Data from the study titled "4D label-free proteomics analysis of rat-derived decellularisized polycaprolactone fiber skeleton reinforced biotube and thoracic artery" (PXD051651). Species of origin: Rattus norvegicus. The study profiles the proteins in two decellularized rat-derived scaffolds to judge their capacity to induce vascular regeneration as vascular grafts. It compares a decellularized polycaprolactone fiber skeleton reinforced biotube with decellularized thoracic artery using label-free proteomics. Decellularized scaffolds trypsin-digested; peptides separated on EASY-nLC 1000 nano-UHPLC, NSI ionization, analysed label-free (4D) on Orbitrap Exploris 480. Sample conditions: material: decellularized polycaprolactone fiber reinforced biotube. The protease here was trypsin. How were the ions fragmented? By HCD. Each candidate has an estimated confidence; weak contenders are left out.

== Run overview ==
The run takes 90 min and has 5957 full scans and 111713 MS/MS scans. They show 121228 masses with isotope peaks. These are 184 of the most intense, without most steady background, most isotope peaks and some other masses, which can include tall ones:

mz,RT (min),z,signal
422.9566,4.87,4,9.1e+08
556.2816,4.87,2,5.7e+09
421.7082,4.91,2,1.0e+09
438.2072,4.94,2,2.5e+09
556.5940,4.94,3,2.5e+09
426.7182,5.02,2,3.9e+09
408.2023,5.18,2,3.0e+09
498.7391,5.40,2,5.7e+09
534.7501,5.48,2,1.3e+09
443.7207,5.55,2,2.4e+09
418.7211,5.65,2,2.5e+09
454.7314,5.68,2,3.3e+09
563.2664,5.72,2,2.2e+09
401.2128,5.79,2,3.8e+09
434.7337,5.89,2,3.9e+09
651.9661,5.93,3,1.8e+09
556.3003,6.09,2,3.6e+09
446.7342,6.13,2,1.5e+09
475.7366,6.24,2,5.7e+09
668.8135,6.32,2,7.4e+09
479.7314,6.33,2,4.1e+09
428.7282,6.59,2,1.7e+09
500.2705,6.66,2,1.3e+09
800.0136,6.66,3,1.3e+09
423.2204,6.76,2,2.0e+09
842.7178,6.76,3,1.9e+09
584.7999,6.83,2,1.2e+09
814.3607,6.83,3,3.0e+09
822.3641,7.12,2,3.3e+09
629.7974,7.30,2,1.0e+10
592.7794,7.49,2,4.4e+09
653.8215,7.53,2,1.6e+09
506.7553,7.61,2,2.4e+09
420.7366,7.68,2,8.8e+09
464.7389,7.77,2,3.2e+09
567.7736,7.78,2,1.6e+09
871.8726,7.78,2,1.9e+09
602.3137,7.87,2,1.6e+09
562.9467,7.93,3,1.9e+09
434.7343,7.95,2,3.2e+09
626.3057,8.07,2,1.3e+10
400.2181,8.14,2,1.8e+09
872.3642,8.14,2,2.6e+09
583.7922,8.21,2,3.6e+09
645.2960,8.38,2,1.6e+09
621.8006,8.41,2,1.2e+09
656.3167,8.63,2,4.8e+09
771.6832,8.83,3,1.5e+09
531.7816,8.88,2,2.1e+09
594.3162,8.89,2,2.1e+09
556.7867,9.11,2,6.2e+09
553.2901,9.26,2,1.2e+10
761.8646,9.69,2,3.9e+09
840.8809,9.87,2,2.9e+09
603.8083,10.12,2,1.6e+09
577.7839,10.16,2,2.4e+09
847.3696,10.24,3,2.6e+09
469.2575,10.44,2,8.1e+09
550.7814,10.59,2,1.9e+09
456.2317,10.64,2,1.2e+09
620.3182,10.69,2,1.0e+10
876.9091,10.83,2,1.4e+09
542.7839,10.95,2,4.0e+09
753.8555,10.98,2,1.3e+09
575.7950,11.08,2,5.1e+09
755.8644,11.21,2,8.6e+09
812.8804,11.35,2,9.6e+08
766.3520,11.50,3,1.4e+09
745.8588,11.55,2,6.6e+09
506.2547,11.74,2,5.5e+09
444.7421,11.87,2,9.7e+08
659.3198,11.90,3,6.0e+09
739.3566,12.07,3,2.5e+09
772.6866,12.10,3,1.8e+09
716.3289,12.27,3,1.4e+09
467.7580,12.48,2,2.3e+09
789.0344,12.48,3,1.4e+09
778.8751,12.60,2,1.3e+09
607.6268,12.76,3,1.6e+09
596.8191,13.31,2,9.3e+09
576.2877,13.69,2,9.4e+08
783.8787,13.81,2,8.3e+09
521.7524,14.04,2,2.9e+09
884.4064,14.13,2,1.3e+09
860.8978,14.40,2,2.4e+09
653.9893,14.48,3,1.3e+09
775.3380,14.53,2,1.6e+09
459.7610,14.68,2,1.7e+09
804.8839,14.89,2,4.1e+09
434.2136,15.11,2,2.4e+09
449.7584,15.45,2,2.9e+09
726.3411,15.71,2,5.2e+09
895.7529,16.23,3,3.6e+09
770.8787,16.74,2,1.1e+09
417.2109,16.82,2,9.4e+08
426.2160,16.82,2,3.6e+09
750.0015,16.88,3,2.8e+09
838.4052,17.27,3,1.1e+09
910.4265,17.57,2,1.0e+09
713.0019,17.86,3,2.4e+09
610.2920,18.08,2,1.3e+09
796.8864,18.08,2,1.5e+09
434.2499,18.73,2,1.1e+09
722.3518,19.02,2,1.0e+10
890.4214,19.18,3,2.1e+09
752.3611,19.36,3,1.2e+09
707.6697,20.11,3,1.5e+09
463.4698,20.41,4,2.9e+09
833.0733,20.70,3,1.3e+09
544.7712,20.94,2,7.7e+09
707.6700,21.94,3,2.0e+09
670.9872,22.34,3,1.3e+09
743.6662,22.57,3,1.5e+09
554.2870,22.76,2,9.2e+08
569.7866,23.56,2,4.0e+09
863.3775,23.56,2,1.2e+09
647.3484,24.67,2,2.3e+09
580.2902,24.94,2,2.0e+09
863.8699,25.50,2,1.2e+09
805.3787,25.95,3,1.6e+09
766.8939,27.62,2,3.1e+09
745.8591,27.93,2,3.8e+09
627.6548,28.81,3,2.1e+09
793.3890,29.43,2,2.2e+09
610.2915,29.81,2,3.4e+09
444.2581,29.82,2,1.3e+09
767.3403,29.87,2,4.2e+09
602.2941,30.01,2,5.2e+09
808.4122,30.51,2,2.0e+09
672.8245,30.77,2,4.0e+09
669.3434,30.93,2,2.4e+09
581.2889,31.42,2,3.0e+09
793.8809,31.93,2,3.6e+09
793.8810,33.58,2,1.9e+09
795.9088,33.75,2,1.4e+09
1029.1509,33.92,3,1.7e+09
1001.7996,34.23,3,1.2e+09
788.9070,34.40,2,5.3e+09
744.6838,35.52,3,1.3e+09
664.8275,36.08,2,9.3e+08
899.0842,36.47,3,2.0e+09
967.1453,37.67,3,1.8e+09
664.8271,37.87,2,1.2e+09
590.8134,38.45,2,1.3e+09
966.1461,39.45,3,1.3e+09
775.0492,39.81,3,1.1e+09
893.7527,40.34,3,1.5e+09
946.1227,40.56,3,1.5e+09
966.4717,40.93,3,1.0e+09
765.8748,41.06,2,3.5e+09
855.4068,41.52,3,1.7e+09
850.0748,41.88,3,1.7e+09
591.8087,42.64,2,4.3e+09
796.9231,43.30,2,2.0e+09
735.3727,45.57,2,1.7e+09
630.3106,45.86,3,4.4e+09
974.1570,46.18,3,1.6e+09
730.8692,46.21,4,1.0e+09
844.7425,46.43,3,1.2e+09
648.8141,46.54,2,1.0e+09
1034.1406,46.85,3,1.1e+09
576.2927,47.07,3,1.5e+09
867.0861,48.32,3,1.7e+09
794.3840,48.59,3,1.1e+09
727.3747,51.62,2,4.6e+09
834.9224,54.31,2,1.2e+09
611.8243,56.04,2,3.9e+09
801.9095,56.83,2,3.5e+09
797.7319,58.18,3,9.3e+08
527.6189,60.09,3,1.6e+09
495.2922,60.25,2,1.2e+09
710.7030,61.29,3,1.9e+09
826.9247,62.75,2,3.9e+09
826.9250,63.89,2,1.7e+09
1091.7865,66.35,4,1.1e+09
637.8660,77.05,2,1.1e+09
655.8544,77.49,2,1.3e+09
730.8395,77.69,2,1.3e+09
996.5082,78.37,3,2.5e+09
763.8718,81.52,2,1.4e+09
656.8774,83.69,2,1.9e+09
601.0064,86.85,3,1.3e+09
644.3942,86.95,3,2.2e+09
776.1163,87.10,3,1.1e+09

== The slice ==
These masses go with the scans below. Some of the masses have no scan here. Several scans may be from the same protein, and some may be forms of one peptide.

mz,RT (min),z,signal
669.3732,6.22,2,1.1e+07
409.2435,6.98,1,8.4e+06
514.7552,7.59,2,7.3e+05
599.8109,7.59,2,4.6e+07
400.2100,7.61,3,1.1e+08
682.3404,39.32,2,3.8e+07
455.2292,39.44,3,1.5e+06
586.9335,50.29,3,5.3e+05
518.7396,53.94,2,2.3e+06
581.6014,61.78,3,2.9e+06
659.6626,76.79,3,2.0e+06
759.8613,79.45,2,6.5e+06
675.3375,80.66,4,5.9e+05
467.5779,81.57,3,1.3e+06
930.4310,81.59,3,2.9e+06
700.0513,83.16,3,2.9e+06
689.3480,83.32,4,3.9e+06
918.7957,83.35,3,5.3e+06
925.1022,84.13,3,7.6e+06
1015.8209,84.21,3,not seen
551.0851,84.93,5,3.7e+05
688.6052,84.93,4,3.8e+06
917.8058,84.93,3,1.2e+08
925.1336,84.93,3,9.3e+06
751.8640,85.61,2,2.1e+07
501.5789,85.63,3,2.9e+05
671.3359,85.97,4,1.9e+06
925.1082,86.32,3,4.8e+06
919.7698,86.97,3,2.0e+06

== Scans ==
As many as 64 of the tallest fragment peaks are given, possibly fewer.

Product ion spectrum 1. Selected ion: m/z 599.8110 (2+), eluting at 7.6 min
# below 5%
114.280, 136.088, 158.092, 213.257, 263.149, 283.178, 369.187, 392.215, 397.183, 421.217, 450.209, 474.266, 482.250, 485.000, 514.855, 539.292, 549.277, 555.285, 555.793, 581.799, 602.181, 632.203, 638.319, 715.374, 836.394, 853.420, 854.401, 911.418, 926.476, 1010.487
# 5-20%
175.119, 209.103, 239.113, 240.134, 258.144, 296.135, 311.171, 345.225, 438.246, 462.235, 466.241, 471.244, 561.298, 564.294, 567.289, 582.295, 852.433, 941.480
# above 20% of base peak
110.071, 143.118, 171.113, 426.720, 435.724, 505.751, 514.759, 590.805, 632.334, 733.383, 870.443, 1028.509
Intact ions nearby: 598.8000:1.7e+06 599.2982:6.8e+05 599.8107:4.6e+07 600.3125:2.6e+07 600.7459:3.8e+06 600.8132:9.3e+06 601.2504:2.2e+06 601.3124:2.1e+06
Assignments:
ion	m/z
imm H	110.071
a2	143.118
y1-NH3	158.092
b2	171.113
y1	175.119
int AH	209.103
int HT	239.113
b3-H2O	240.134
b3	258.144
int SAH	296.135
b4-H2O	311.171
y3	345.225
int SAHT	397.183
y8-H2O++	426.720
y8++	435.724
a5	438.246
y9-H2O++	462.235
b5	466.241
y9++	471.244
y4	474.266
y10-H2O++	505.751
y10++	514.759
a6	539.292
b6-H2O	549.277
y11-H2O++	555.285
y5	561.298
y11++	564.294
b6	567.289
precursor-H2O++	590.805
y6	632.334
b7	638.319
y7-H2O	715.374
y7	733.383
b9-H2O	836.394
y8-H2O	852.433
y8-NH3	853.420
b9	854.401
y8	870.443
b10	911.418
y9	941.480
y10	1028.509
Interpretation: AVSAHTASEGLR (prob. 99%)
Source protein: Collagen alpha-1(XIV) chain (Col14a1, A6HRH1)

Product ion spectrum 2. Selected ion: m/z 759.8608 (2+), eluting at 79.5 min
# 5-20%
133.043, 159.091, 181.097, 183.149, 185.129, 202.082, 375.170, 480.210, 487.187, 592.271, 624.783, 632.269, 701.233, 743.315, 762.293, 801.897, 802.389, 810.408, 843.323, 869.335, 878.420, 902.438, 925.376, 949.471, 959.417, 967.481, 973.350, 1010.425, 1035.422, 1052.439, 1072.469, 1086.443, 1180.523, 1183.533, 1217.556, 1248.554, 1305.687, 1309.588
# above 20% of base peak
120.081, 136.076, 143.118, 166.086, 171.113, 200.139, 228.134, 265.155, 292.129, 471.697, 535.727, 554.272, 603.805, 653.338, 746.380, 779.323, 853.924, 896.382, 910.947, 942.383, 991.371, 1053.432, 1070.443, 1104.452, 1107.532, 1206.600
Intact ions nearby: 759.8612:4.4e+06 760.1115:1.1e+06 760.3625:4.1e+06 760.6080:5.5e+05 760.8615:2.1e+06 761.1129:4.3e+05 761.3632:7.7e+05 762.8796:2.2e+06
Assignments:
ion	m/z
imm F	120.081
imm Y	136.076
y1	166.086
a2	200.139
b2	228.134
y2	265.155
b3	375.170
b6-H2O	632.269
b7-NH3	762.293
b7	779.323
b8	942.383
b9-H2O	1052.439
b9	1070.443
b10	1183.533
Interpretation: NLM[Oxidation]SSTEYQIAVF (prob. 99%)
Source protein: Collagen alpha-1(XIV) chain (Col14a1, A6HRH1)

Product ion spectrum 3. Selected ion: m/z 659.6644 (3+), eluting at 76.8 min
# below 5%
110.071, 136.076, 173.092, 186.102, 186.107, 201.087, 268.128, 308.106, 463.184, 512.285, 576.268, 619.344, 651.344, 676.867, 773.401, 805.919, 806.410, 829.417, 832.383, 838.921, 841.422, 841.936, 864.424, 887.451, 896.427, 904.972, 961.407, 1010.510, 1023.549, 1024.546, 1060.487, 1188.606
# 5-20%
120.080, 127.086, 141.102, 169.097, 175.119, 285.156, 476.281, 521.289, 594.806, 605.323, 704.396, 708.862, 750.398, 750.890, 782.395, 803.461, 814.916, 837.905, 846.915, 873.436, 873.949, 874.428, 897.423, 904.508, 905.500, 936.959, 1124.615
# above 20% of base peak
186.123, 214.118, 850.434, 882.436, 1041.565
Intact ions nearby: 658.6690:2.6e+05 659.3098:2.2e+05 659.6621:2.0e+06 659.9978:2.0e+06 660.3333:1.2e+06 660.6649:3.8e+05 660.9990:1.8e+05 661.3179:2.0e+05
Assignments:
ion	m/z
imm H	110.071
imm F	120.080
int AE-CO	173.092
y1	175.119
a2	186.123
int AE	201.087
b2	214.118
b3-NH3	268.128
b3	285.156
int AEFD	463.184
y4	476.281
y9-H2O++	512.285
y9++	521.289
y10++	594.806
y5	605.323
y11-CH4SO++	619.344
y11++	651.344
y6	704.396
y12++	708.862
y13-CH4SO++	750.398
y13++	782.395
y7	803.461
y14-CH4SO++	814.916
y14-H2O++	837.905
y14++	846.915
y15-CH4SO++	850.434
y15-H2O++	873.436
y15++	882.436
y8	904.508
y9-H2O	1023.549
y9-NH3	1024.546
y9	1041.565
y10	1188.606
Interpretation: NVAEFDLM[Oxidation]HTVVESLTR (prob. 99%)
Source protein: Collagen alpha-1(XIV) chain (Col14a1, A6HRH1)

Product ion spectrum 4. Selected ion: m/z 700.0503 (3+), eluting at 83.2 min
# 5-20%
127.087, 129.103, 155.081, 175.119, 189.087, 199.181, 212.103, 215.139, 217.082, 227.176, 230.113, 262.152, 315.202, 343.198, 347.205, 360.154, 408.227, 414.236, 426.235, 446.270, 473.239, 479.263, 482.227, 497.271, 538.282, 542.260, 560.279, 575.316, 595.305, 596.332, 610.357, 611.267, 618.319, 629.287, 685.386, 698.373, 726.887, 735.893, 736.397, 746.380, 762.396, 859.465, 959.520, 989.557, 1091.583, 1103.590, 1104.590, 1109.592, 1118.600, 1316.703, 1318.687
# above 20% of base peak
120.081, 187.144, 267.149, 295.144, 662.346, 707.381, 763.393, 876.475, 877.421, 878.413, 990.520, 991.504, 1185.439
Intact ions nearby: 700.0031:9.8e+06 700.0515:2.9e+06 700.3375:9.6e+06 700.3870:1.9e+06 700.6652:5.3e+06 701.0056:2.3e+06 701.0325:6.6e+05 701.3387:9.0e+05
Assignments:
ion	m/z
int GP-CO	127.087
int GP	155.081
y1	175.119
int TI-CO	187.144
int TS	189.087
int LI-CO	199.181
b3-H2O	212.103
int TI	215.139
int SE	217.082
int LI	227.176
b3	230.113
a4	315.202
b4	343.198
y3	347.205
b5	414.236
y4	446.270
b6-H2O	497.271
y5	575.316
b7-H2O	610.357
y6	662.346
b8	685.386
y13-H2O++	698.373
y13++	707.381
y14-H2O++	726.887
y14++	735.893
y14++ isotope	736.397
y7-NH3	746.380
y7	763.393
y8-NH3	859.465
y8	876.475
y9	989.557
b12-H2O	1091.583
b12	1109.592
y10	1118.600
y12	1316.703
Interpretation: ASALATIGPPTELITSEVTAR (prob. 99%)
Source protein: Collagen alpha-1(XIV) chain (Col14a1, A6HRH1)

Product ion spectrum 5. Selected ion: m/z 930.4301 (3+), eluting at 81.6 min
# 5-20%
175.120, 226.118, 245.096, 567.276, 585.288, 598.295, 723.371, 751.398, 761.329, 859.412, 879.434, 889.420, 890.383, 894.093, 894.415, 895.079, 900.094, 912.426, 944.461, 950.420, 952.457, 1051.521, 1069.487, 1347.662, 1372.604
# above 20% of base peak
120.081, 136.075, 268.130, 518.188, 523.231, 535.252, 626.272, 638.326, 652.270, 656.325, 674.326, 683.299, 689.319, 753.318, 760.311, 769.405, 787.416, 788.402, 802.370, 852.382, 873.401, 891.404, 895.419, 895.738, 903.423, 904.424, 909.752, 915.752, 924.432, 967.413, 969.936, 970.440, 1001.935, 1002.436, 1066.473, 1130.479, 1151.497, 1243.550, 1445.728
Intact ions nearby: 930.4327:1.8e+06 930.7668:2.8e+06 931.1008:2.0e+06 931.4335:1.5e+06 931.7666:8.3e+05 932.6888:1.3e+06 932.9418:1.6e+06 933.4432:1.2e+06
Assignments:
ion	m/z
imm Y	136.075
y1	175.120
int PM[Oxidation]ASD	518.188
y4	523.231
b6-H2O	585.288
y5	652.270
b7-H2O	656.325
b7	674.326
y6-CH4SO	689.319
y6	753.318
b8-H2O	769.405
b8	787.416
y7	852.382
precursor-H2O+++	924.432
y8	967.413
y17-CH4SO++	969.936
y17-CH4SO++ isotope	970.440
y17++	1001.935
y17++ isotope	1002.436
y9-CH4SO	1066.473
y9	1130.479
y10	1243.550
y11	1372.604
Interpretation: GTETTLALPM[Oxidation]ASDLELYDVTENSM[Oxidation]R (prob. 90%)
Source protein: Collagen alpha-1(XIV) chain (Col14a1, A6HRH1)

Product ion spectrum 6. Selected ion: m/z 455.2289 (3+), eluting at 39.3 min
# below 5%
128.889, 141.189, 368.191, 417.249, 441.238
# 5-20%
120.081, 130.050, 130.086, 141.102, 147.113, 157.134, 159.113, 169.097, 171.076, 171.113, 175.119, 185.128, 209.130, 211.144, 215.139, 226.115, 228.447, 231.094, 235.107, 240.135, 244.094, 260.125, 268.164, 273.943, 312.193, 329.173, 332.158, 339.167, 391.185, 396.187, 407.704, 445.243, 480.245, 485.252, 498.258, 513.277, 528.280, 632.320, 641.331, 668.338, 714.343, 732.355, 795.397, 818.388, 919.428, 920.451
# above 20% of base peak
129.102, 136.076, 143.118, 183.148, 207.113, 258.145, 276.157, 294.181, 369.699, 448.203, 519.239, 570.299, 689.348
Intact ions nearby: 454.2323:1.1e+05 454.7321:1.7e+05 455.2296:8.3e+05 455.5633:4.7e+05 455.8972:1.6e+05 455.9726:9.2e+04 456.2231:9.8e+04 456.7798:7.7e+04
Assignments:
ion	m/z
y1-H2O	129.102
y1-NH3	130.086
imm Y	136.076
int AP-CO	141.102
int GL-CO	143.118
y1	147.113
int LA-CO	157.134
int AP	169.097
int GL	171.113
int PL-CO	183.148
int LA	185.128
a2	207.113
int PL	211.144
int LT	215.139
b2	235.107
int AGD	244.094
y2-H2O	258.145
y5++	260.125
y2	276.157
int PLT-H2O	294.181
int PLT	312.193
b3	332.158
y3	391.185
a4	417.249
b4	445.243
y4	448.203
int PLTEG	498.258
y5	519.239
b5-H2O	528.280
y6	632.320
y7	689.348
b7-H2O	714.343
b7	732.355
y8	818.388
y9	919.428
Interpretation: YAPLTEGLAGDEK (prob. 99%)
Source protein: Collagen alpha-1(XIV) chain (Col14a1, A6HRH1)

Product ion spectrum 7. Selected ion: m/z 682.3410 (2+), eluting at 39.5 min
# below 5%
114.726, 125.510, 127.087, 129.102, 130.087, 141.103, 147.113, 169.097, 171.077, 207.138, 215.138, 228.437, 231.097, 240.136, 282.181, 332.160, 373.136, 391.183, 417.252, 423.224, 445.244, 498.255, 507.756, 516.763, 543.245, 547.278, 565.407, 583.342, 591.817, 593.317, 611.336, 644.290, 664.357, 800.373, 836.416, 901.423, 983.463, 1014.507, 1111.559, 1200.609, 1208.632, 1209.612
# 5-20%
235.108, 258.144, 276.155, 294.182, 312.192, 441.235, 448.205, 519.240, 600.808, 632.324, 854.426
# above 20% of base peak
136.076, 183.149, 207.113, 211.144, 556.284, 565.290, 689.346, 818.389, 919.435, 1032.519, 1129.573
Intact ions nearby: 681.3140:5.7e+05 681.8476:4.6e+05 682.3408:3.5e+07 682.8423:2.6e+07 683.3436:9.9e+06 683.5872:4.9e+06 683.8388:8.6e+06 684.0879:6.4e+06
Same neutral mass as scan 6, in a different charge state and at about the same time. Recurring here: that scan's y2, y3, y4, y5, y6, y7, y8 and y9.
Assignments:
ion	m/z
y1-H2O	129.102
y1-NH3	130.087
imm Y	136.076
int AP-CO	141.103
y1	147.113
int AP	169.097
int PL-CO	183.149
a2	207.113
int PL	211.144
int LT	215.138
int TE	231.097
b2	235.108
y2-H2O	258.144
y2	276.155
int APL	282.181
int PLT-H2O	294.182
int PLT	312.192
b3	332.160
int AGDE	373.136
y3	391.183
a4	417.252
int PLTE	441.235
b4	445.244
y4	448.205
int PLTEG	498.255
y10-H2O++	507.756
y10++	516.763
y5	519.240
y11-H2O++	556.284
y11++	565.290
y12++	600.808
int PLTEGL	611.336
y6	632.324
y7	689.346
y8-H2O	800.373
y8	818.389
y9-H2O	901.423
y9	919.435
y10-H2O	1014.507
y10	1032.519
y11-H2O	1111.559
y11	1129.573
y12	1200.609
Interpretation: YAPLTEGLAGDEK (prob. 99%)
Source protein: Collagen alpha-1(XIV) chain (Col14a1, A6HRH1)

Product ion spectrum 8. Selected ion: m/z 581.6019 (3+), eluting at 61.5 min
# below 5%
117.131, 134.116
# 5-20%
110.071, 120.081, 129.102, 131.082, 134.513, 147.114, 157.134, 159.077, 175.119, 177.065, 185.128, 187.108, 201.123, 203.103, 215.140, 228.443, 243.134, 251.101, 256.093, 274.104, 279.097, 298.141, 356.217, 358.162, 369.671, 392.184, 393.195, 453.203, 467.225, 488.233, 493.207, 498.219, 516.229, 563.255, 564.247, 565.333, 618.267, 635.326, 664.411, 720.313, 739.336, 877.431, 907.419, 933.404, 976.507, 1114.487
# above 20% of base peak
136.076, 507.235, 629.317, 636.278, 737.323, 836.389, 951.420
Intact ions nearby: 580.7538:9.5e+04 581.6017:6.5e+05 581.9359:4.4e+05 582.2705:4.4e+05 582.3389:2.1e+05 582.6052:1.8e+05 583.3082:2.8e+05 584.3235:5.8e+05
Assignments:
ion	m/z
a2	131.082
imm Y	136.076
b2	159.077
y1	175.119
int VT	201.123
int LE-CO	215.140
int LE	243.134
int YD-CO	251.101
b3-H2O	256.093
b3	274.104
int YD	279.097
int LEL	356.217
int DLE	358.162
int LYD	392.184
y3	393.195
a5	488.233
b5-H2O	498.219
y4	507.235
b5	516.229
y5-H2O	618.267
b6	629.317
y5	636.278
y6	737.323
y7	836.389
b8	907.419
y8-H2O	933.404
y8	951.420
y9	1114.487
Interpretation: ASDLELYDVTENSMR (prob. 99%)
Source protein: Collagen alpha-1(XIV) chain (Col14a1, A6HRH1)

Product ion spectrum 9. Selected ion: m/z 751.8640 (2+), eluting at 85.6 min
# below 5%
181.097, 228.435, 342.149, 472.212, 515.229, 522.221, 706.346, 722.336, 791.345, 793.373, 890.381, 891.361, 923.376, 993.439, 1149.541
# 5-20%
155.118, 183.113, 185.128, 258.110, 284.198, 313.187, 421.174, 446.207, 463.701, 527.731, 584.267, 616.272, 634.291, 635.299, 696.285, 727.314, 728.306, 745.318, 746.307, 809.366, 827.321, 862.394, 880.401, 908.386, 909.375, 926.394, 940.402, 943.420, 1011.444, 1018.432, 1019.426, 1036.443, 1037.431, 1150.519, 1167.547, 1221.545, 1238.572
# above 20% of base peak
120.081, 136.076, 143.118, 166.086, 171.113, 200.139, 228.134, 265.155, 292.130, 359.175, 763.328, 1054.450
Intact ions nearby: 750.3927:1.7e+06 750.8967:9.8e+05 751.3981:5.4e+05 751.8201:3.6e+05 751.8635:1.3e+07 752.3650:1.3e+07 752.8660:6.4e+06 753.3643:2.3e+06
Relative to scan 2, the neutral mass is about 15.99 Da lighter. Recurring here: that scan's b2, y1 and y2. Shifted by that mass: scan 2's b3 to 359.175, b7 to 763.328, b8 to 926.394, b9 to 1054.450.
Assignments:
ion	m/z
imm F	120.081
imm Y	136.076
int AV-CO	143.118
y1	166.086
int AV	171.113
int IA	185.128
a2	200.139
b2	228.134
y2	265.155
int IAV	284.198
int YQ	292.130
int QIA	313.187
b3-NH3	342.149
b3	359.175
int EYQ	421.174
b4	446.207
b5-H2O	515.229
int TEYQ	522.221
b6-H2O	616.272
b6	634.291
b7-H2O	745.318
b7-NH3	746.307
b7	763.328
b8-H2O	908.386
b8-NH3	909.375
b8	926.394
b9-H2O	1036.443
b9-NH3	1037.431
b9	1054.450
b10-NH3	1150.519
b11-NH3	1221.545
b11	1238.572
Interpretation: NLMSSTEYQIAVF (prob. 99%)
Source protein: Collagen alpha-1(XIV) chain (Col14a1, A6HRH1)

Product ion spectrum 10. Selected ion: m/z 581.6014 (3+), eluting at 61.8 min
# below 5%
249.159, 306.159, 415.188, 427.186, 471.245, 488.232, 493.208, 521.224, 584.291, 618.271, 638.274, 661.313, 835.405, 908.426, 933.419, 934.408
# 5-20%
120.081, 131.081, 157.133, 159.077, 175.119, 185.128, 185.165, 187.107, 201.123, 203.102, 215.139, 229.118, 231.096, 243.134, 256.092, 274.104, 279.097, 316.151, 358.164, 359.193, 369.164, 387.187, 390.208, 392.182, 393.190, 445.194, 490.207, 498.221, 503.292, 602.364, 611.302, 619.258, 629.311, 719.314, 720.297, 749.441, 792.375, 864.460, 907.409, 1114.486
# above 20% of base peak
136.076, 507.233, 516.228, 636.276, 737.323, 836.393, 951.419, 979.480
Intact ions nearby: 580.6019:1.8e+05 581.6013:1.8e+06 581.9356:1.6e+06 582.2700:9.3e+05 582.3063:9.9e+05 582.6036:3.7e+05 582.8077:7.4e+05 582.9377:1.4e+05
The same precursor as scan 8 and at about the same time. The peaks in common include scan 8's y1, y3, y4, y5, y6, y7, y8 and y9.
Assignments:
ion	m/z
a2	131.081
imm Y	136.076
b2	159.077
y1	175.119
int VT	201.123
int TE-CO	203.102
int LE-CO	215.139
int DL	229.118
int TE	231.096
int LE	243.134
b3-H2O	256.092
b3	274.104
int YD	279.097
y2	306.159
int SDL	316.151
a4	359.193
y6++	369.164
b4	387.187
int LYD	392.182
y3	393.190
int SDLE	445.194
int DLEL	471.245
a5	488.232
y4-NH3	490.207
b5-H2O	498.221
y4	507.233
b5	516.228
int ELYD	521.224
b6-H2O	611.302
y5-H2O	618.271
b6	629.311
y5	636.276
y6-H2O	719.314
y6-NH3	720.297
y6	737.323
b7	792.375
y7	836.393
b8	907.409
y8-H2O	933.419
y8	951.419
y9	1114.486
Interpretation: ASDLELYDVTENSMR (prob. 99%)
Source protein: Collagen alpha-1(XIV) chain (Col14a1, A6HRH1)

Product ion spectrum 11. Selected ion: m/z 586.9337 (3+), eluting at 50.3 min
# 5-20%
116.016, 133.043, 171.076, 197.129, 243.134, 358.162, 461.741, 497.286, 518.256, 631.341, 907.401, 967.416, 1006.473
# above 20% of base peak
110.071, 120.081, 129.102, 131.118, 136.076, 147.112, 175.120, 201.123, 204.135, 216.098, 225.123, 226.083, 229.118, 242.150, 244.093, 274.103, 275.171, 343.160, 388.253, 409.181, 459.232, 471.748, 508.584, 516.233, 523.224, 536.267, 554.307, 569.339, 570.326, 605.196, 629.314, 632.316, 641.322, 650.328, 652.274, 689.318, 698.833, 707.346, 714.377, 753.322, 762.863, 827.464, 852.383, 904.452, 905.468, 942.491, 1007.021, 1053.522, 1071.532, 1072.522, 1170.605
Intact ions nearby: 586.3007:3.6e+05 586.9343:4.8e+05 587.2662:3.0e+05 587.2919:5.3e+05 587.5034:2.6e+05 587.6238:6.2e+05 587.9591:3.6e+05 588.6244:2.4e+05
Compared with scan 8, this peptide measures about 16.00 Da heavier. Recurring here: that scan's b3, b5, b6, b8 and y1. Shifted by that mass: that scan's y3 to 409.181, y4 to 523.224, y5 to 652.274, y6 to 753.322, y7 to 852.383.
Assignments:
ion	m/z
imm Y	136.076
y1	175.120
b3	274.103
int DLE	358.162
y3	409.181
y4-CH4SO	459.232
b5	516.233
y4	523.224
b6	629.314
y5	652.274
y6-CH4SO	689.318
y6	753.322
y7	852.383
b8	907.401
y8	967.416
b9	1006.473
Interpretation: ASDLELYDVTENSM[Oxidation]R (prob. 99%)
Source protein: Collagen alpha-1(XIV) chain (Col14a1, A6HRH1)

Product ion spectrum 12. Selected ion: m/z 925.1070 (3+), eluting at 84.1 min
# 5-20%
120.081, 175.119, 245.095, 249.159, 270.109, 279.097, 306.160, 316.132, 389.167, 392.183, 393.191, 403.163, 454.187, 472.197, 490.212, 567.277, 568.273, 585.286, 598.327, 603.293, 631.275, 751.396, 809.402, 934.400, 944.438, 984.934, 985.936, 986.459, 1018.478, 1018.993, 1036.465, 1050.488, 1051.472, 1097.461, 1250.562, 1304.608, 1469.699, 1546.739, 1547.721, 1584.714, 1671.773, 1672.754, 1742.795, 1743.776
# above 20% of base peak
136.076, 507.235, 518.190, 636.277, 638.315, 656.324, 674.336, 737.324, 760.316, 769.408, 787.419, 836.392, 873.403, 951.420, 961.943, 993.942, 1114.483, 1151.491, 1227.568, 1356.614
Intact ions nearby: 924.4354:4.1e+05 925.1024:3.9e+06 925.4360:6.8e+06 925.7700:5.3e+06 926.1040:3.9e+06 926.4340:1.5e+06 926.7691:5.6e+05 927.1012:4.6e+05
Relative to scan 5, the neutral mass is about 15.97 Da lighter. Recurring here: that scan's b7, b8 and y1. Shifted by that mass, divided by the ion's charge: scan 5's y10 to 1227.568, y11 to 1356.614, y17++ to 993.942.
Assignments:
ion	m/z
imm Y	136.076
y1	175.119
int PM[Oxidation]	245.095
b3-H2O	270.109
int YD	279.097
y2	306.160
int PM[Oxidation]A	316.132
b4	389.167
int LYD	392.183
y3	393.191
int PM[Oxidation]AS	403.163
b5	490.212
y4	507.235
int PM[Oxidation]ASD	518.190
b6-H2O	585.286
b6	603.293
int PM[Oxidation]ASDL	631.275
y5	636.277
b7-H2O	656.324
b7	674.336
y6	737.324
b8-H2O	769.408
b8	787.419
y7	836.392
y8-NH3	934.400
y8	951.420
y17-CH4SO++	961.943
y17-H2O++	984.934
y17++	993.942
y18++	1050.488
y9-NH3	1097.461
y9	1114.483
y10	1227.568
b13	1304.608
y11	1356.614
y12	1469.699
b15	1546.739
y13	1584.714
y15	1742.795
Interpretation: GTETTLALPM[Oxidation]ASDLELYDVTENSMR (prob. 90%)
Source protein: Collagen alpha-1(XIV) chain (Col14a1, A6HRH1)

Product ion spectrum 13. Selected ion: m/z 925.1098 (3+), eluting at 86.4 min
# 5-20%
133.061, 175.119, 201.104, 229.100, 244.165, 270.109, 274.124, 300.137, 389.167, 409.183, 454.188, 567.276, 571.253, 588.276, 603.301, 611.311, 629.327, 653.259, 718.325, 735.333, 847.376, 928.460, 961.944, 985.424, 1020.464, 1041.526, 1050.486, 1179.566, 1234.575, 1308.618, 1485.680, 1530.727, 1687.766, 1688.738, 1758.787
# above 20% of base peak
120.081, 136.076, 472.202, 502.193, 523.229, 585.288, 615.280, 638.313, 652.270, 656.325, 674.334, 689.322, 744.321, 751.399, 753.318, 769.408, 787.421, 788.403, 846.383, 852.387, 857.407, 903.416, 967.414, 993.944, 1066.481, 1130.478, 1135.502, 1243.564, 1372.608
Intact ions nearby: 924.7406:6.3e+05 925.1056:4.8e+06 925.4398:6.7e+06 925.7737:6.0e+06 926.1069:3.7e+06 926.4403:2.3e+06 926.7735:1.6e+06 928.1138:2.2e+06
The same precursor as scan 12, but 2 min later. A modification may sit on another residue here, which would move the fragments between the two sites. The peaks in common include that scan's b4, b6, b7, b8, y1, y17++ and y18++.
Assignments:
ion	m/z
imm Y	136.076
y1	175.119
int PM-CO	201.104
int PM	229.100
b3-H2O	270.109
int PMA	300.137
b4	389.167
y3	409.183
b5-H2O	472.202
int PMASD	502.193
y4	523.229
b6-H2O	585.288
y5-CH4SO	588.276
b6	603.301
int PMASDL	615.280
y5	652.270
b7-H2O	656.325
b7	674.334
y6-CH4SO	689.322
y6	753.318
b8-H2O	769.408
b8	787.421
y7	852.387
y8-CH4SO	903.416
y17-CH4SO++	961.944
y8	967.414
y17-NH3++	985.424
y17++	993.944
y18++	1050.486
y9-CH4SO	1066.481
y9	1130.478
y10-CH4SO	1179.566
y22-H2O++	1234.575
y10	1243.564
y11	1372.608
y12	1485.680
b15	1530.727
y14	1687.766
y15	1758.787
Interpretation: GTETTLALPMASDLELYDVTENSM[Oxidation]R (prob. 90%)
Source protein: Collagen alpha-1(XIV) chain (Col14a1, A6HRH1)

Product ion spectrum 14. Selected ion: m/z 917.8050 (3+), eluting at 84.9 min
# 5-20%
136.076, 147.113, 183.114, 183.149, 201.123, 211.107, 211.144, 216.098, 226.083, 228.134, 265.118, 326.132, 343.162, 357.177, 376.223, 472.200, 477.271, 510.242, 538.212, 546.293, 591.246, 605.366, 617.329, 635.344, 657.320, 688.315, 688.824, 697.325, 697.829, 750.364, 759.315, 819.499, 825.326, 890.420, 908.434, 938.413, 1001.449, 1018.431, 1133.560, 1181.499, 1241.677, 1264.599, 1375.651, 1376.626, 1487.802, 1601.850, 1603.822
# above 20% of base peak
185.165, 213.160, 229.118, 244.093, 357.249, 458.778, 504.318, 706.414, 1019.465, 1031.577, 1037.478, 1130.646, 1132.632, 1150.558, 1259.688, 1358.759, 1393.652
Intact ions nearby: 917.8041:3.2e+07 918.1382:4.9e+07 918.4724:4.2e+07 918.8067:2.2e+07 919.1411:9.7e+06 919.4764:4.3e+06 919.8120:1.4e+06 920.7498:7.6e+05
Assignments:
ion	m/z
imm Y	136.076
y1	147.113
int PI-CO	183.149
a2	185.165
int EV-CO	201.123
int EV-H2O	211.107
int PI	211.144
b2	213.160
int NE-CO	216.098
int NE-H2O	226.083
int IN	228.134
int EV	229.118
int NE	244.093
int YT	265.118
int NEV	343.162
int EIN	357.177
y3	357.249
b3	376.223
y8++	458.778
int NEVE	472.200
b4	477.271
y4	504.318
b5-H2O	546.293
y5	605.366
b6-H2O	617.329
b6	635.344
y6	706.414
b7	750.364
y7	819.499
b9-H2O	890.420
b9	908.434
b10-H2O	1019.465
y9	1031.577
b10	1037.478
y10	1130.646
b11	1150.558
y11-H2O	1241.677
y11	1259.688
b12	1264.599
y12	1358.759
b13-NH3	1376.626
b13	1393.652
y13	1487.802
y14	1601.850
Interpretation: IVYTSADGTEINEVEVDPITTFPLK (prob. 99%)
Source protein: Collagen alpha-1(XIV) chain (Col14a1, A6HRH1)

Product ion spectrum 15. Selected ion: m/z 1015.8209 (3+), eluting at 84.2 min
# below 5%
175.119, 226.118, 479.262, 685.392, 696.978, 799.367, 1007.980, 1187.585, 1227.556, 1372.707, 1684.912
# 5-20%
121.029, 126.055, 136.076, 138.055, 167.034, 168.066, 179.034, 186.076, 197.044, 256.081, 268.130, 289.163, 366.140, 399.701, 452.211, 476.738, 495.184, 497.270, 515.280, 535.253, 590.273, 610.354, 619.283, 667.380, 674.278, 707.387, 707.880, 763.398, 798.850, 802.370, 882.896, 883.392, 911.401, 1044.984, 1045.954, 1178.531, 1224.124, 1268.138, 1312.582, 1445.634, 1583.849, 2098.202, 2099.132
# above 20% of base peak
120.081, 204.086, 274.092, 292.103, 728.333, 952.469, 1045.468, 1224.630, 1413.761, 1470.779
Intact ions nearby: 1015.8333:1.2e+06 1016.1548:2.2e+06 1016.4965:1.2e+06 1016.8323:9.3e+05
Assignments: no assignments
Interpretation: none found

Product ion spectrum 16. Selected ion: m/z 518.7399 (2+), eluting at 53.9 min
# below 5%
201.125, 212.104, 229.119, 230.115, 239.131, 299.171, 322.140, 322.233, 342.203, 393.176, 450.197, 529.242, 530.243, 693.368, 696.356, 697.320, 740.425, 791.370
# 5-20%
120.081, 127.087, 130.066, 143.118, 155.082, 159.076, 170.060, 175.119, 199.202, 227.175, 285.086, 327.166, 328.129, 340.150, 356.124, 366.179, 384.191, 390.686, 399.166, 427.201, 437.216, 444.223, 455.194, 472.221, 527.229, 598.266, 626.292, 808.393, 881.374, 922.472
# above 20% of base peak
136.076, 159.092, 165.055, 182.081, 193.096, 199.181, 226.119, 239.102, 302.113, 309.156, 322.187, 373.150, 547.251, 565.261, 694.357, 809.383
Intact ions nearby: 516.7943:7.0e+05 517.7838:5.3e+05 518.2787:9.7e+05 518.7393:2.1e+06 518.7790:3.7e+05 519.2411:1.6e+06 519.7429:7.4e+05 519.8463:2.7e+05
Assignments:
ion	m/z
imm Y	136.076
imm W	159.092
y1	182.081
int GAT-H2O	212.104
int PGA	226.119
int GAT	230.115
y2	239.102
b2	302.113
y3-H2O	322.140
int PGAT	327.166
y3	340.150
b3	373.150
int PGATG	384.191
y4-H2O	393.176
a4	444.223
y5-H2O	450.197
b4	472.221
y6-H2O	547.251
y6	565.261
b6	626.292
Interpretation: WDAVPGATGY (prob. 99%)
Source protein: Collagen alpha-1(XIV) chain (Col14a1, A6HRH1)

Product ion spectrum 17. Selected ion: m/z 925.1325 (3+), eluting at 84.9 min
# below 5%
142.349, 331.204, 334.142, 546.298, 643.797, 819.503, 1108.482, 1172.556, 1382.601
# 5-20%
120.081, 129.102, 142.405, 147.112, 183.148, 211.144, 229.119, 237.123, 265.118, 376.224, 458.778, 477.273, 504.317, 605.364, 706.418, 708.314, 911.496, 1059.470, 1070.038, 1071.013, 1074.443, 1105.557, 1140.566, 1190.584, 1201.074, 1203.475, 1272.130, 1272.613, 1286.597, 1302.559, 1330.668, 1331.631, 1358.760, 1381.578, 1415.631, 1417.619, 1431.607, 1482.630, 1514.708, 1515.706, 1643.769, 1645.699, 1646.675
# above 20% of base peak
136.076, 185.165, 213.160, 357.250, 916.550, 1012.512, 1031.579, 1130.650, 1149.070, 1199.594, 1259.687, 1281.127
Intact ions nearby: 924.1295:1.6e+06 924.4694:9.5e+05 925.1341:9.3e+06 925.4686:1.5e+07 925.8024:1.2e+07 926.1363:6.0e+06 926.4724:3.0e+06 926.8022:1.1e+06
Against scan 14, the neutral mass is about 21.98 Da heavier. Recurring here: that scan's y5, y6, y7, y8++, y9, y10, y11 and y12. Shifted by that mass: scan 14's b10 to 1059.470, b11 to 1172.556, b12 to 1286.597, b13 to 1415.631.
Assignments:
ion	m/z
imm F	120.081
y1-H2O	129.102
imm Y	136.076
y1	147.112
int PI-CO	183.148
a2	185.165
int PI	211.144
b2	213.160
int EV	229.119
int YT-CO	237.123
int YT	265.118
y3	357.250
b3	376.224
y8++	458.778
b4	477.273
y4	504.317
b5-H2O	546.298
y5	605.364
y6	706.418
y7	819.503
y8	916.550
y18++	1012.512
y9	1031.579
b10	1059.470
y19++	1070.038
y20++	1105.557
y10	1130.650
y21-NH3++	1140.566
y21++	1149.070
b11	1172.556
y22-H2O++	1190.584
y22++	1199.594
y11	1259.687
y23-H2O++	1272.130
y23-NH3++	1272.613
y23++	1281.127
b12	1286.597
y24++	1330.668
y12	1358.760
b13	1415.631
b14	1514.708
b14 isotope	1515.706
b15	1643.769
Interpretation: IVYTSADGTEINEVEVDPITTFPLK and a sodium ion in place of a proton (+21.982 Da), position not fixed by the fragments (prob. 90%)
Source protein: Collagen alpha-1(XIV) chain (Col14a1, A6HRH1)

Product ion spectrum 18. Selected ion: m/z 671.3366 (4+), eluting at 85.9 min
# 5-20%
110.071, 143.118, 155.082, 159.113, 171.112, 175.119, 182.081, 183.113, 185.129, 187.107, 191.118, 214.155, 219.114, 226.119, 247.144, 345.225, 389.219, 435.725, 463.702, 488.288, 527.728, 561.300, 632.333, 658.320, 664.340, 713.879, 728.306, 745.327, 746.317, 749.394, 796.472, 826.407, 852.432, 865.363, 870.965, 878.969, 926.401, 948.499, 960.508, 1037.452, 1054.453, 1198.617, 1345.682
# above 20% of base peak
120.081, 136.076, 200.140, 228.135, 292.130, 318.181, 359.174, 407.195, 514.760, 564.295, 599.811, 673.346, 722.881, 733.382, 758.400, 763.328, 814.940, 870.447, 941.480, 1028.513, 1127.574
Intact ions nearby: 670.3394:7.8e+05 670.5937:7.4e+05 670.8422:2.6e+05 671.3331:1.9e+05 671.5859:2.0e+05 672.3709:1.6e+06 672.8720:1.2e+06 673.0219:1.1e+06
Relative to scan 9, this peptide measures about 1179.60 Da heavier. The peaks in common include that scan's b2, b3, b7, b8 and b9. Moved by the same mass: that scan's y1 to 1345.682 (y13 here).
Assignments:
ion	m/z
imm H	110.071
imm F	120.081
imm Y	136.076
int AV-CO	143.118
int VS-CO	159.113
int AV	171.112
y1	175.119
int IA	185.129
int VS	187.107
int FA-CO	191.118
a2	200.140
int FA	219.114
b2	228.135
int VF	247.144
int YQ	292.130
int AVF	318.181
y3	345.225
b3	359.174
int AVFA	389.219
y8++	435.725
y10++	514.760
y5	561.300
y11++	564.295
y12++	599.811
y6	632.333
y13-H2O++	664.340
y13++	673.346
y14-H2O++	713.879
y14++	722.881
y7	733.382
b7-H2O	745.327
y15-H2O++	749.394
y15++	758.400
b7	763.328
y16++	814.940
y8-H2O	852.432
y8	870.447
y17++	878.969
b8	926.401
y9	941.480
y18++	960.508
y10	1028.513
b9	1054.453
y11	1127.574
y12	1198.617
y13	1345.682
Interpretation: NLMSSTEYQIAVFAVSAHTASEGLR (prob. 99%)
Source protein: Collagen alpha-1(XIV) chain (Col14a1, A6HRH1)

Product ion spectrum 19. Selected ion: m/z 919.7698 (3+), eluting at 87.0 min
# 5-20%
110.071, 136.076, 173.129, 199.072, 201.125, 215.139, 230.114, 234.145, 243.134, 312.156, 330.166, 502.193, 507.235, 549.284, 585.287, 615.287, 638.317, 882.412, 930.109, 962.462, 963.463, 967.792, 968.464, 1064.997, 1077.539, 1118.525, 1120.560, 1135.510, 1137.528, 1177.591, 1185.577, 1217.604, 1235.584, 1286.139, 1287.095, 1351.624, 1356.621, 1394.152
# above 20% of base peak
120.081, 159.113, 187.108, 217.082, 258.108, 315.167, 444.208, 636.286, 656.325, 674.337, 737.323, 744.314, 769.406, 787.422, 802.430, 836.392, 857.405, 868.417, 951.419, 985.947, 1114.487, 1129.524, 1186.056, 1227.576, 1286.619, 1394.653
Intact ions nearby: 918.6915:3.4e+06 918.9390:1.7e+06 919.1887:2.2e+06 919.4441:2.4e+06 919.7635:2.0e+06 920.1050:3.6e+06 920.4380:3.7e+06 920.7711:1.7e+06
Relative to scan 12, the neutral mass is about 16.01 Da lighter. Shared peaks include that scan's y4, y5, y6, y7, y8, y9, y10 and y11. Shifted by that mass, divided by the ion's charge: scan 12's y17++ to 985.947.
Assignments:
ion	m/z
imm Y	136.076
int VTE-H2O	312.156
int VTE	330.166
int VTEN	444.208
y4	507.235
b6-H2O	585.287
y5	636.286
b7-H2O	656.325
b7	674.337
y6	737.323
b8-H2O	769.406
b8	787.422
y7	836.392
y8	951.419
y17++	985.947
y9	1114.487
y10	1227.576
y22++	1235.584
y11	1356.621
Interpretation: GTETTLALPMASDLELYDVTENSMR (prob. 90%)
Source protein: Collagen alpha-1(XIV) chain (Col14a1, A6HRH1)

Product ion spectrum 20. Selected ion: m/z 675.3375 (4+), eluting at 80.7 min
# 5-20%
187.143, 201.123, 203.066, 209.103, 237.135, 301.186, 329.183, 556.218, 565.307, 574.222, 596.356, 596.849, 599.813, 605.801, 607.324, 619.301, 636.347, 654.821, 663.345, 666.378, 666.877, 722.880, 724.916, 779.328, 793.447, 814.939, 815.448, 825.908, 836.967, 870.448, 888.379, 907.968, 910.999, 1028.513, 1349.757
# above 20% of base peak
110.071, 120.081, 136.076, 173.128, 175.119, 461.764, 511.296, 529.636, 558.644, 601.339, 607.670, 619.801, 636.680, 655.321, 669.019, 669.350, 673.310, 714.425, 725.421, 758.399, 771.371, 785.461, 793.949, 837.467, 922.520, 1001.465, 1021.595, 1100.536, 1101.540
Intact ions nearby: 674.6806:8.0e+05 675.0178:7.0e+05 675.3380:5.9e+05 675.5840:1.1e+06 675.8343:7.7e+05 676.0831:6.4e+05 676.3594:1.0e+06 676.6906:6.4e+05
Compared with scan 18, the neutral mass is about 16.00 Da heavier. Recurring here: that scan's y1, y8, y10, y12++, y14++, y15++ and y16++. Shifted by that mass: that scan's b7 to 779.328.
Assignments:
ion	m/z
imm H	110.071
imm F	120.081
imm Y	136.076
y1	175.119
y12++	599.813
y14++	722.880
y15++	758.399
b7	779.328
y16++	814.939
y16++ isotope	815.448
y8	870.448
y10	1028.513
Interpretation: NLM[Oxidation]SSTEYQIAVFAVSAHTASEGLR (prob. 90%)
Source protein: Collagen alpha-1(XIV) chain (Col14a1, A6HRH1)

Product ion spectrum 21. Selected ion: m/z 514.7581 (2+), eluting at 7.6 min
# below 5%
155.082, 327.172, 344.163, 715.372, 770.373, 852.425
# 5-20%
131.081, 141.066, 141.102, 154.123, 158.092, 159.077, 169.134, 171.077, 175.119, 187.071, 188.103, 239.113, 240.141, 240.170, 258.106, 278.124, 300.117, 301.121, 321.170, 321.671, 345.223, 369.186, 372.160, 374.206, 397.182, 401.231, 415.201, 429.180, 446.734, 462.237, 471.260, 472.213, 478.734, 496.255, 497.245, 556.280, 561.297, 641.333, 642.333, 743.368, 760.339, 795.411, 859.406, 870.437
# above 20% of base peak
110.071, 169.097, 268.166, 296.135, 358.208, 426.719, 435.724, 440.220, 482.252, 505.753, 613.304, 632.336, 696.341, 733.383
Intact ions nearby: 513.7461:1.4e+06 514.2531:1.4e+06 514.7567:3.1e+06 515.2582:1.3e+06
Compared with scan 1, the neutral mass is about 170.11 Da lighter. The two peak together, so the shorter may have broken off the longer in the ion source. Recurring here: that scan's y1, y3, y5, y6, y7, y8 and y8++. Shifted by that mass: that scan's b5 to 296.135 (b3 here), b6 to 397.182 (b4 here).
Assignments:
ion	m/z
imm H	110.071
a2	131.081
b2-H2O	141.066
y1-NH3	158.092
b2	159.077
y1	175.119
int EG	187.071
int HT	239.113
b3-H2O	278.124
b3	296.135
y3	345.223
a4	369.186
b4	397.182
y8-H2O++	426.719
y8++	435.724
y9-H2O++	462.237
precursor-H2O++	505.753
y5	561.297
y6	632.336
y7-H2O	715.372
y7	733.383
y8-H2O	852.425
y8	870.437
Interpretation: SAHTASEGLR (prob. 99%)
Source protein: Collagen alpha-1(XIV) chain (Col14a1, A6HRH1)

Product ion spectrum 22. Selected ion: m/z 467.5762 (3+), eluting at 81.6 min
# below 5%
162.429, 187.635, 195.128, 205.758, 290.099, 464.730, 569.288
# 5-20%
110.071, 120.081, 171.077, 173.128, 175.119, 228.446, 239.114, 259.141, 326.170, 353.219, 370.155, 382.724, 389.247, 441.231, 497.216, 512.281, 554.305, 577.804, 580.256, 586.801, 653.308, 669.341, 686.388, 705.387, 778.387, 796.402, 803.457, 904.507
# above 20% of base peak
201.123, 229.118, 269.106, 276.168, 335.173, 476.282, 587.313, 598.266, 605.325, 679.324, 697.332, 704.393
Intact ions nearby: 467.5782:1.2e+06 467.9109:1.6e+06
Relative to scan 3, the neutral mass is about 576.26 Da lighter. Shared peaks include that scan's y1, y4, y5, y6, y7 and y8.
Assignments:
ion	m/z
imm H	110.071
y1	175.119
y3++	195.128
a2	201.123
b2	229.118
int HT	239.114
y2-NH3	259.141
int MH	269.106
y2	276.168
int MHT	370.155
y3	389.247
y4	476.282
b4	497.216
y9-H2O++	512.281
y10-H2O++	577.804
b5-H2O	580.256
y10++	586.801
y5-H2O	587.313
b5	598.266
y5	605.325
a6	669.341
b6-H2O	679.324
y6-H2O	686.388
b6	697.332
y6	704.393
b7-H2O	778.387
b7	796.402
y7	803.457
y8	904.507
Interpretation: DLMHTVVESLTR (prob. 99%)
Source protein: Collagen alpha-1(XIV) chain (Col14a1, A6HRH1)

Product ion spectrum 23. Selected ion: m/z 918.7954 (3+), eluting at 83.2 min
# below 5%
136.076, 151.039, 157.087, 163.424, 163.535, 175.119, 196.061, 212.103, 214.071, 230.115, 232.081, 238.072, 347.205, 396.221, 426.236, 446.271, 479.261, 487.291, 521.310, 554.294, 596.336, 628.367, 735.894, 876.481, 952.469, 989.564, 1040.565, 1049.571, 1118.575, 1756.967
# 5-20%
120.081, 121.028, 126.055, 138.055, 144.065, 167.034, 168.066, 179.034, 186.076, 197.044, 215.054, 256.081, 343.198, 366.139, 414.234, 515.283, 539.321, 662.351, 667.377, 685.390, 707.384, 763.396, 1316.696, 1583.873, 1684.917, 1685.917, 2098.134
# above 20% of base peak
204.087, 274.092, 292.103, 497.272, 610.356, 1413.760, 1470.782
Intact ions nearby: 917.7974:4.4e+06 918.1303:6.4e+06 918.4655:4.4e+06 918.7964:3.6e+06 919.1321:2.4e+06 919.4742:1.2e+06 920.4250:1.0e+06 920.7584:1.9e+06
Assignments:
ion	m/z
HexNAc fragment	138.055
HexNAc fragment	144.065
HexNAc-2H2O	168.066
y1	175.119
HexNAc-H2O	186.076
HexNAc	204.087
b3-H2O	212.103
b3	230.115
NeuAc-H2O	274.092
NeuAc	292.103
b4	343.198
y3	347.205
HexHexNAc	366.139
b5-H2O	396.221
b5	414.234
y4	446.271
a6	487.291
b6-H2O	497.272
b6	515.283
b7-H2O	610.356
b7	628.367
y6	662.351
b8-H2O	667.377
b8	685.390
y13++	707.384
y14++	735.894
y7	763.396
y8	876.481
y9	989.564
Y0++	1049.571
y12	1316.696
y13	1413.760
y14	1470.782
y15	1583.873
y16	1684.917
y16 isotope	1685.917
Y0	2098.134
Interpretation: ASALATIGPPTELITSEVTAR with O-linked sugar of composition HexNAc1Hex1NeuAc1 (+656.228 Da); the site is not settled (prob. 90%)
Source protein: Collagen alpha-1(XIV) chain (Col14a1, A6HRH1)

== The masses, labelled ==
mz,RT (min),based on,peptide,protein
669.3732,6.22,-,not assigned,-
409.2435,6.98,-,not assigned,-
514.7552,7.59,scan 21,SAHTASEGLR,Col14a1
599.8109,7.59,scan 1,AVSAHTASEGLR,Col14a1
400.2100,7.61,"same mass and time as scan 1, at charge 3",AVSAHTASEGLR,Col14a1
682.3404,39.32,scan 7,YAPLTEGLAGDEK,Col14a1
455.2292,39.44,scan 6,YAPLTEGLAGDEK,Col14a1
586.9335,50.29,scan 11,ASDLELYDVTENSM[Oxidation]R,Col14a1
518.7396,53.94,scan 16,WDAVPGATGY,Col14a1
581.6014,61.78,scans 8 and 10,ASDLELYDVTENSMR,Col14a1
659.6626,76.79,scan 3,NVAEFDLM[Oxidation]HTVVESLTR,Col14a1
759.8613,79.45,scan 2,NLM[Oxidation]SSTEYQIAVF,Col14a1
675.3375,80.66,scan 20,NLM[Oxidation]SSTEYQIAVFAVSAHTASEGLR,Col14a1
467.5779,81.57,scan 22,DLMHTVVESLTR,Col14a1
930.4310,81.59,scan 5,GTETTLALPM[Oxidation]ASDLELYDVTENSM[Oxidation]R,Col14a1
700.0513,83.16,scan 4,ASALATIGPPTELITSEVTAR,Col14a1
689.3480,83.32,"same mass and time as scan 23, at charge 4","ASALATIGPPTELITSEVTAR, carrying O-linked sugar of composition HexNAc1Hex1NeuAc1 (+656.228 Da) at an undetermined site",Col14a1
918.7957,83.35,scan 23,"ASALATIGPPTELITSEVTAR, carrying O-linked sugar of composition HexNAc1Hex1NeuAc1 (+656.228 Da) at an undetermined site",Col14a1
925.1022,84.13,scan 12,GTETTLALPM[Oxidation]ASDLELYDVTENSMR,Col14a1
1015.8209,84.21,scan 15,not assigned,-
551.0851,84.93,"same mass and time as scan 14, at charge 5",IVYTSADGTEINEVEVDPITTFPLK,Col14a1
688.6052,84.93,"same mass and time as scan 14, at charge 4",IVYTSADGTEINEVEVDPITTFPLK,Col14a1
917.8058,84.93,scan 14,IVYTSADGTEINEVEVDPITTFPLK,Col14a1
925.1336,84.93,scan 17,IVYTSADGTEINEVEVDPITTFPLK with a sodium ion in place of a proton (+21.982 Da); the site is not settled,Col14a1
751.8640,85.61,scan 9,NLMSSTEYQIAVF,Col14a1
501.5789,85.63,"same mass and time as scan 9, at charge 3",NLMSSTEYQIAVF,Col14a1
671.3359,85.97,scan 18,NLMSSTEYQIAVFAVSAHTASEGLR,Col14a1
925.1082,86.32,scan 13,GTETTLALPMASDLELYDVTENSM[Oxidation]R,Col14a1
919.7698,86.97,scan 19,GTETTLALPMASDLELYDVTENSMR,Col14a1

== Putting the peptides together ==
- Scans 1, 2, 3, 4, 5, 6, 7, 8, 9, 10, 11, 12, 13, 14, 16, 17, 18, 19, 20, 21, 22 and 23: 12 peptides of Collagen alpha-1(XIV) chain (Col14a1, A6HRH1). These scans cover residues 317-333, 348-368, 412-461, 464-473, 477-489 and 568-592 of its 1794 residues.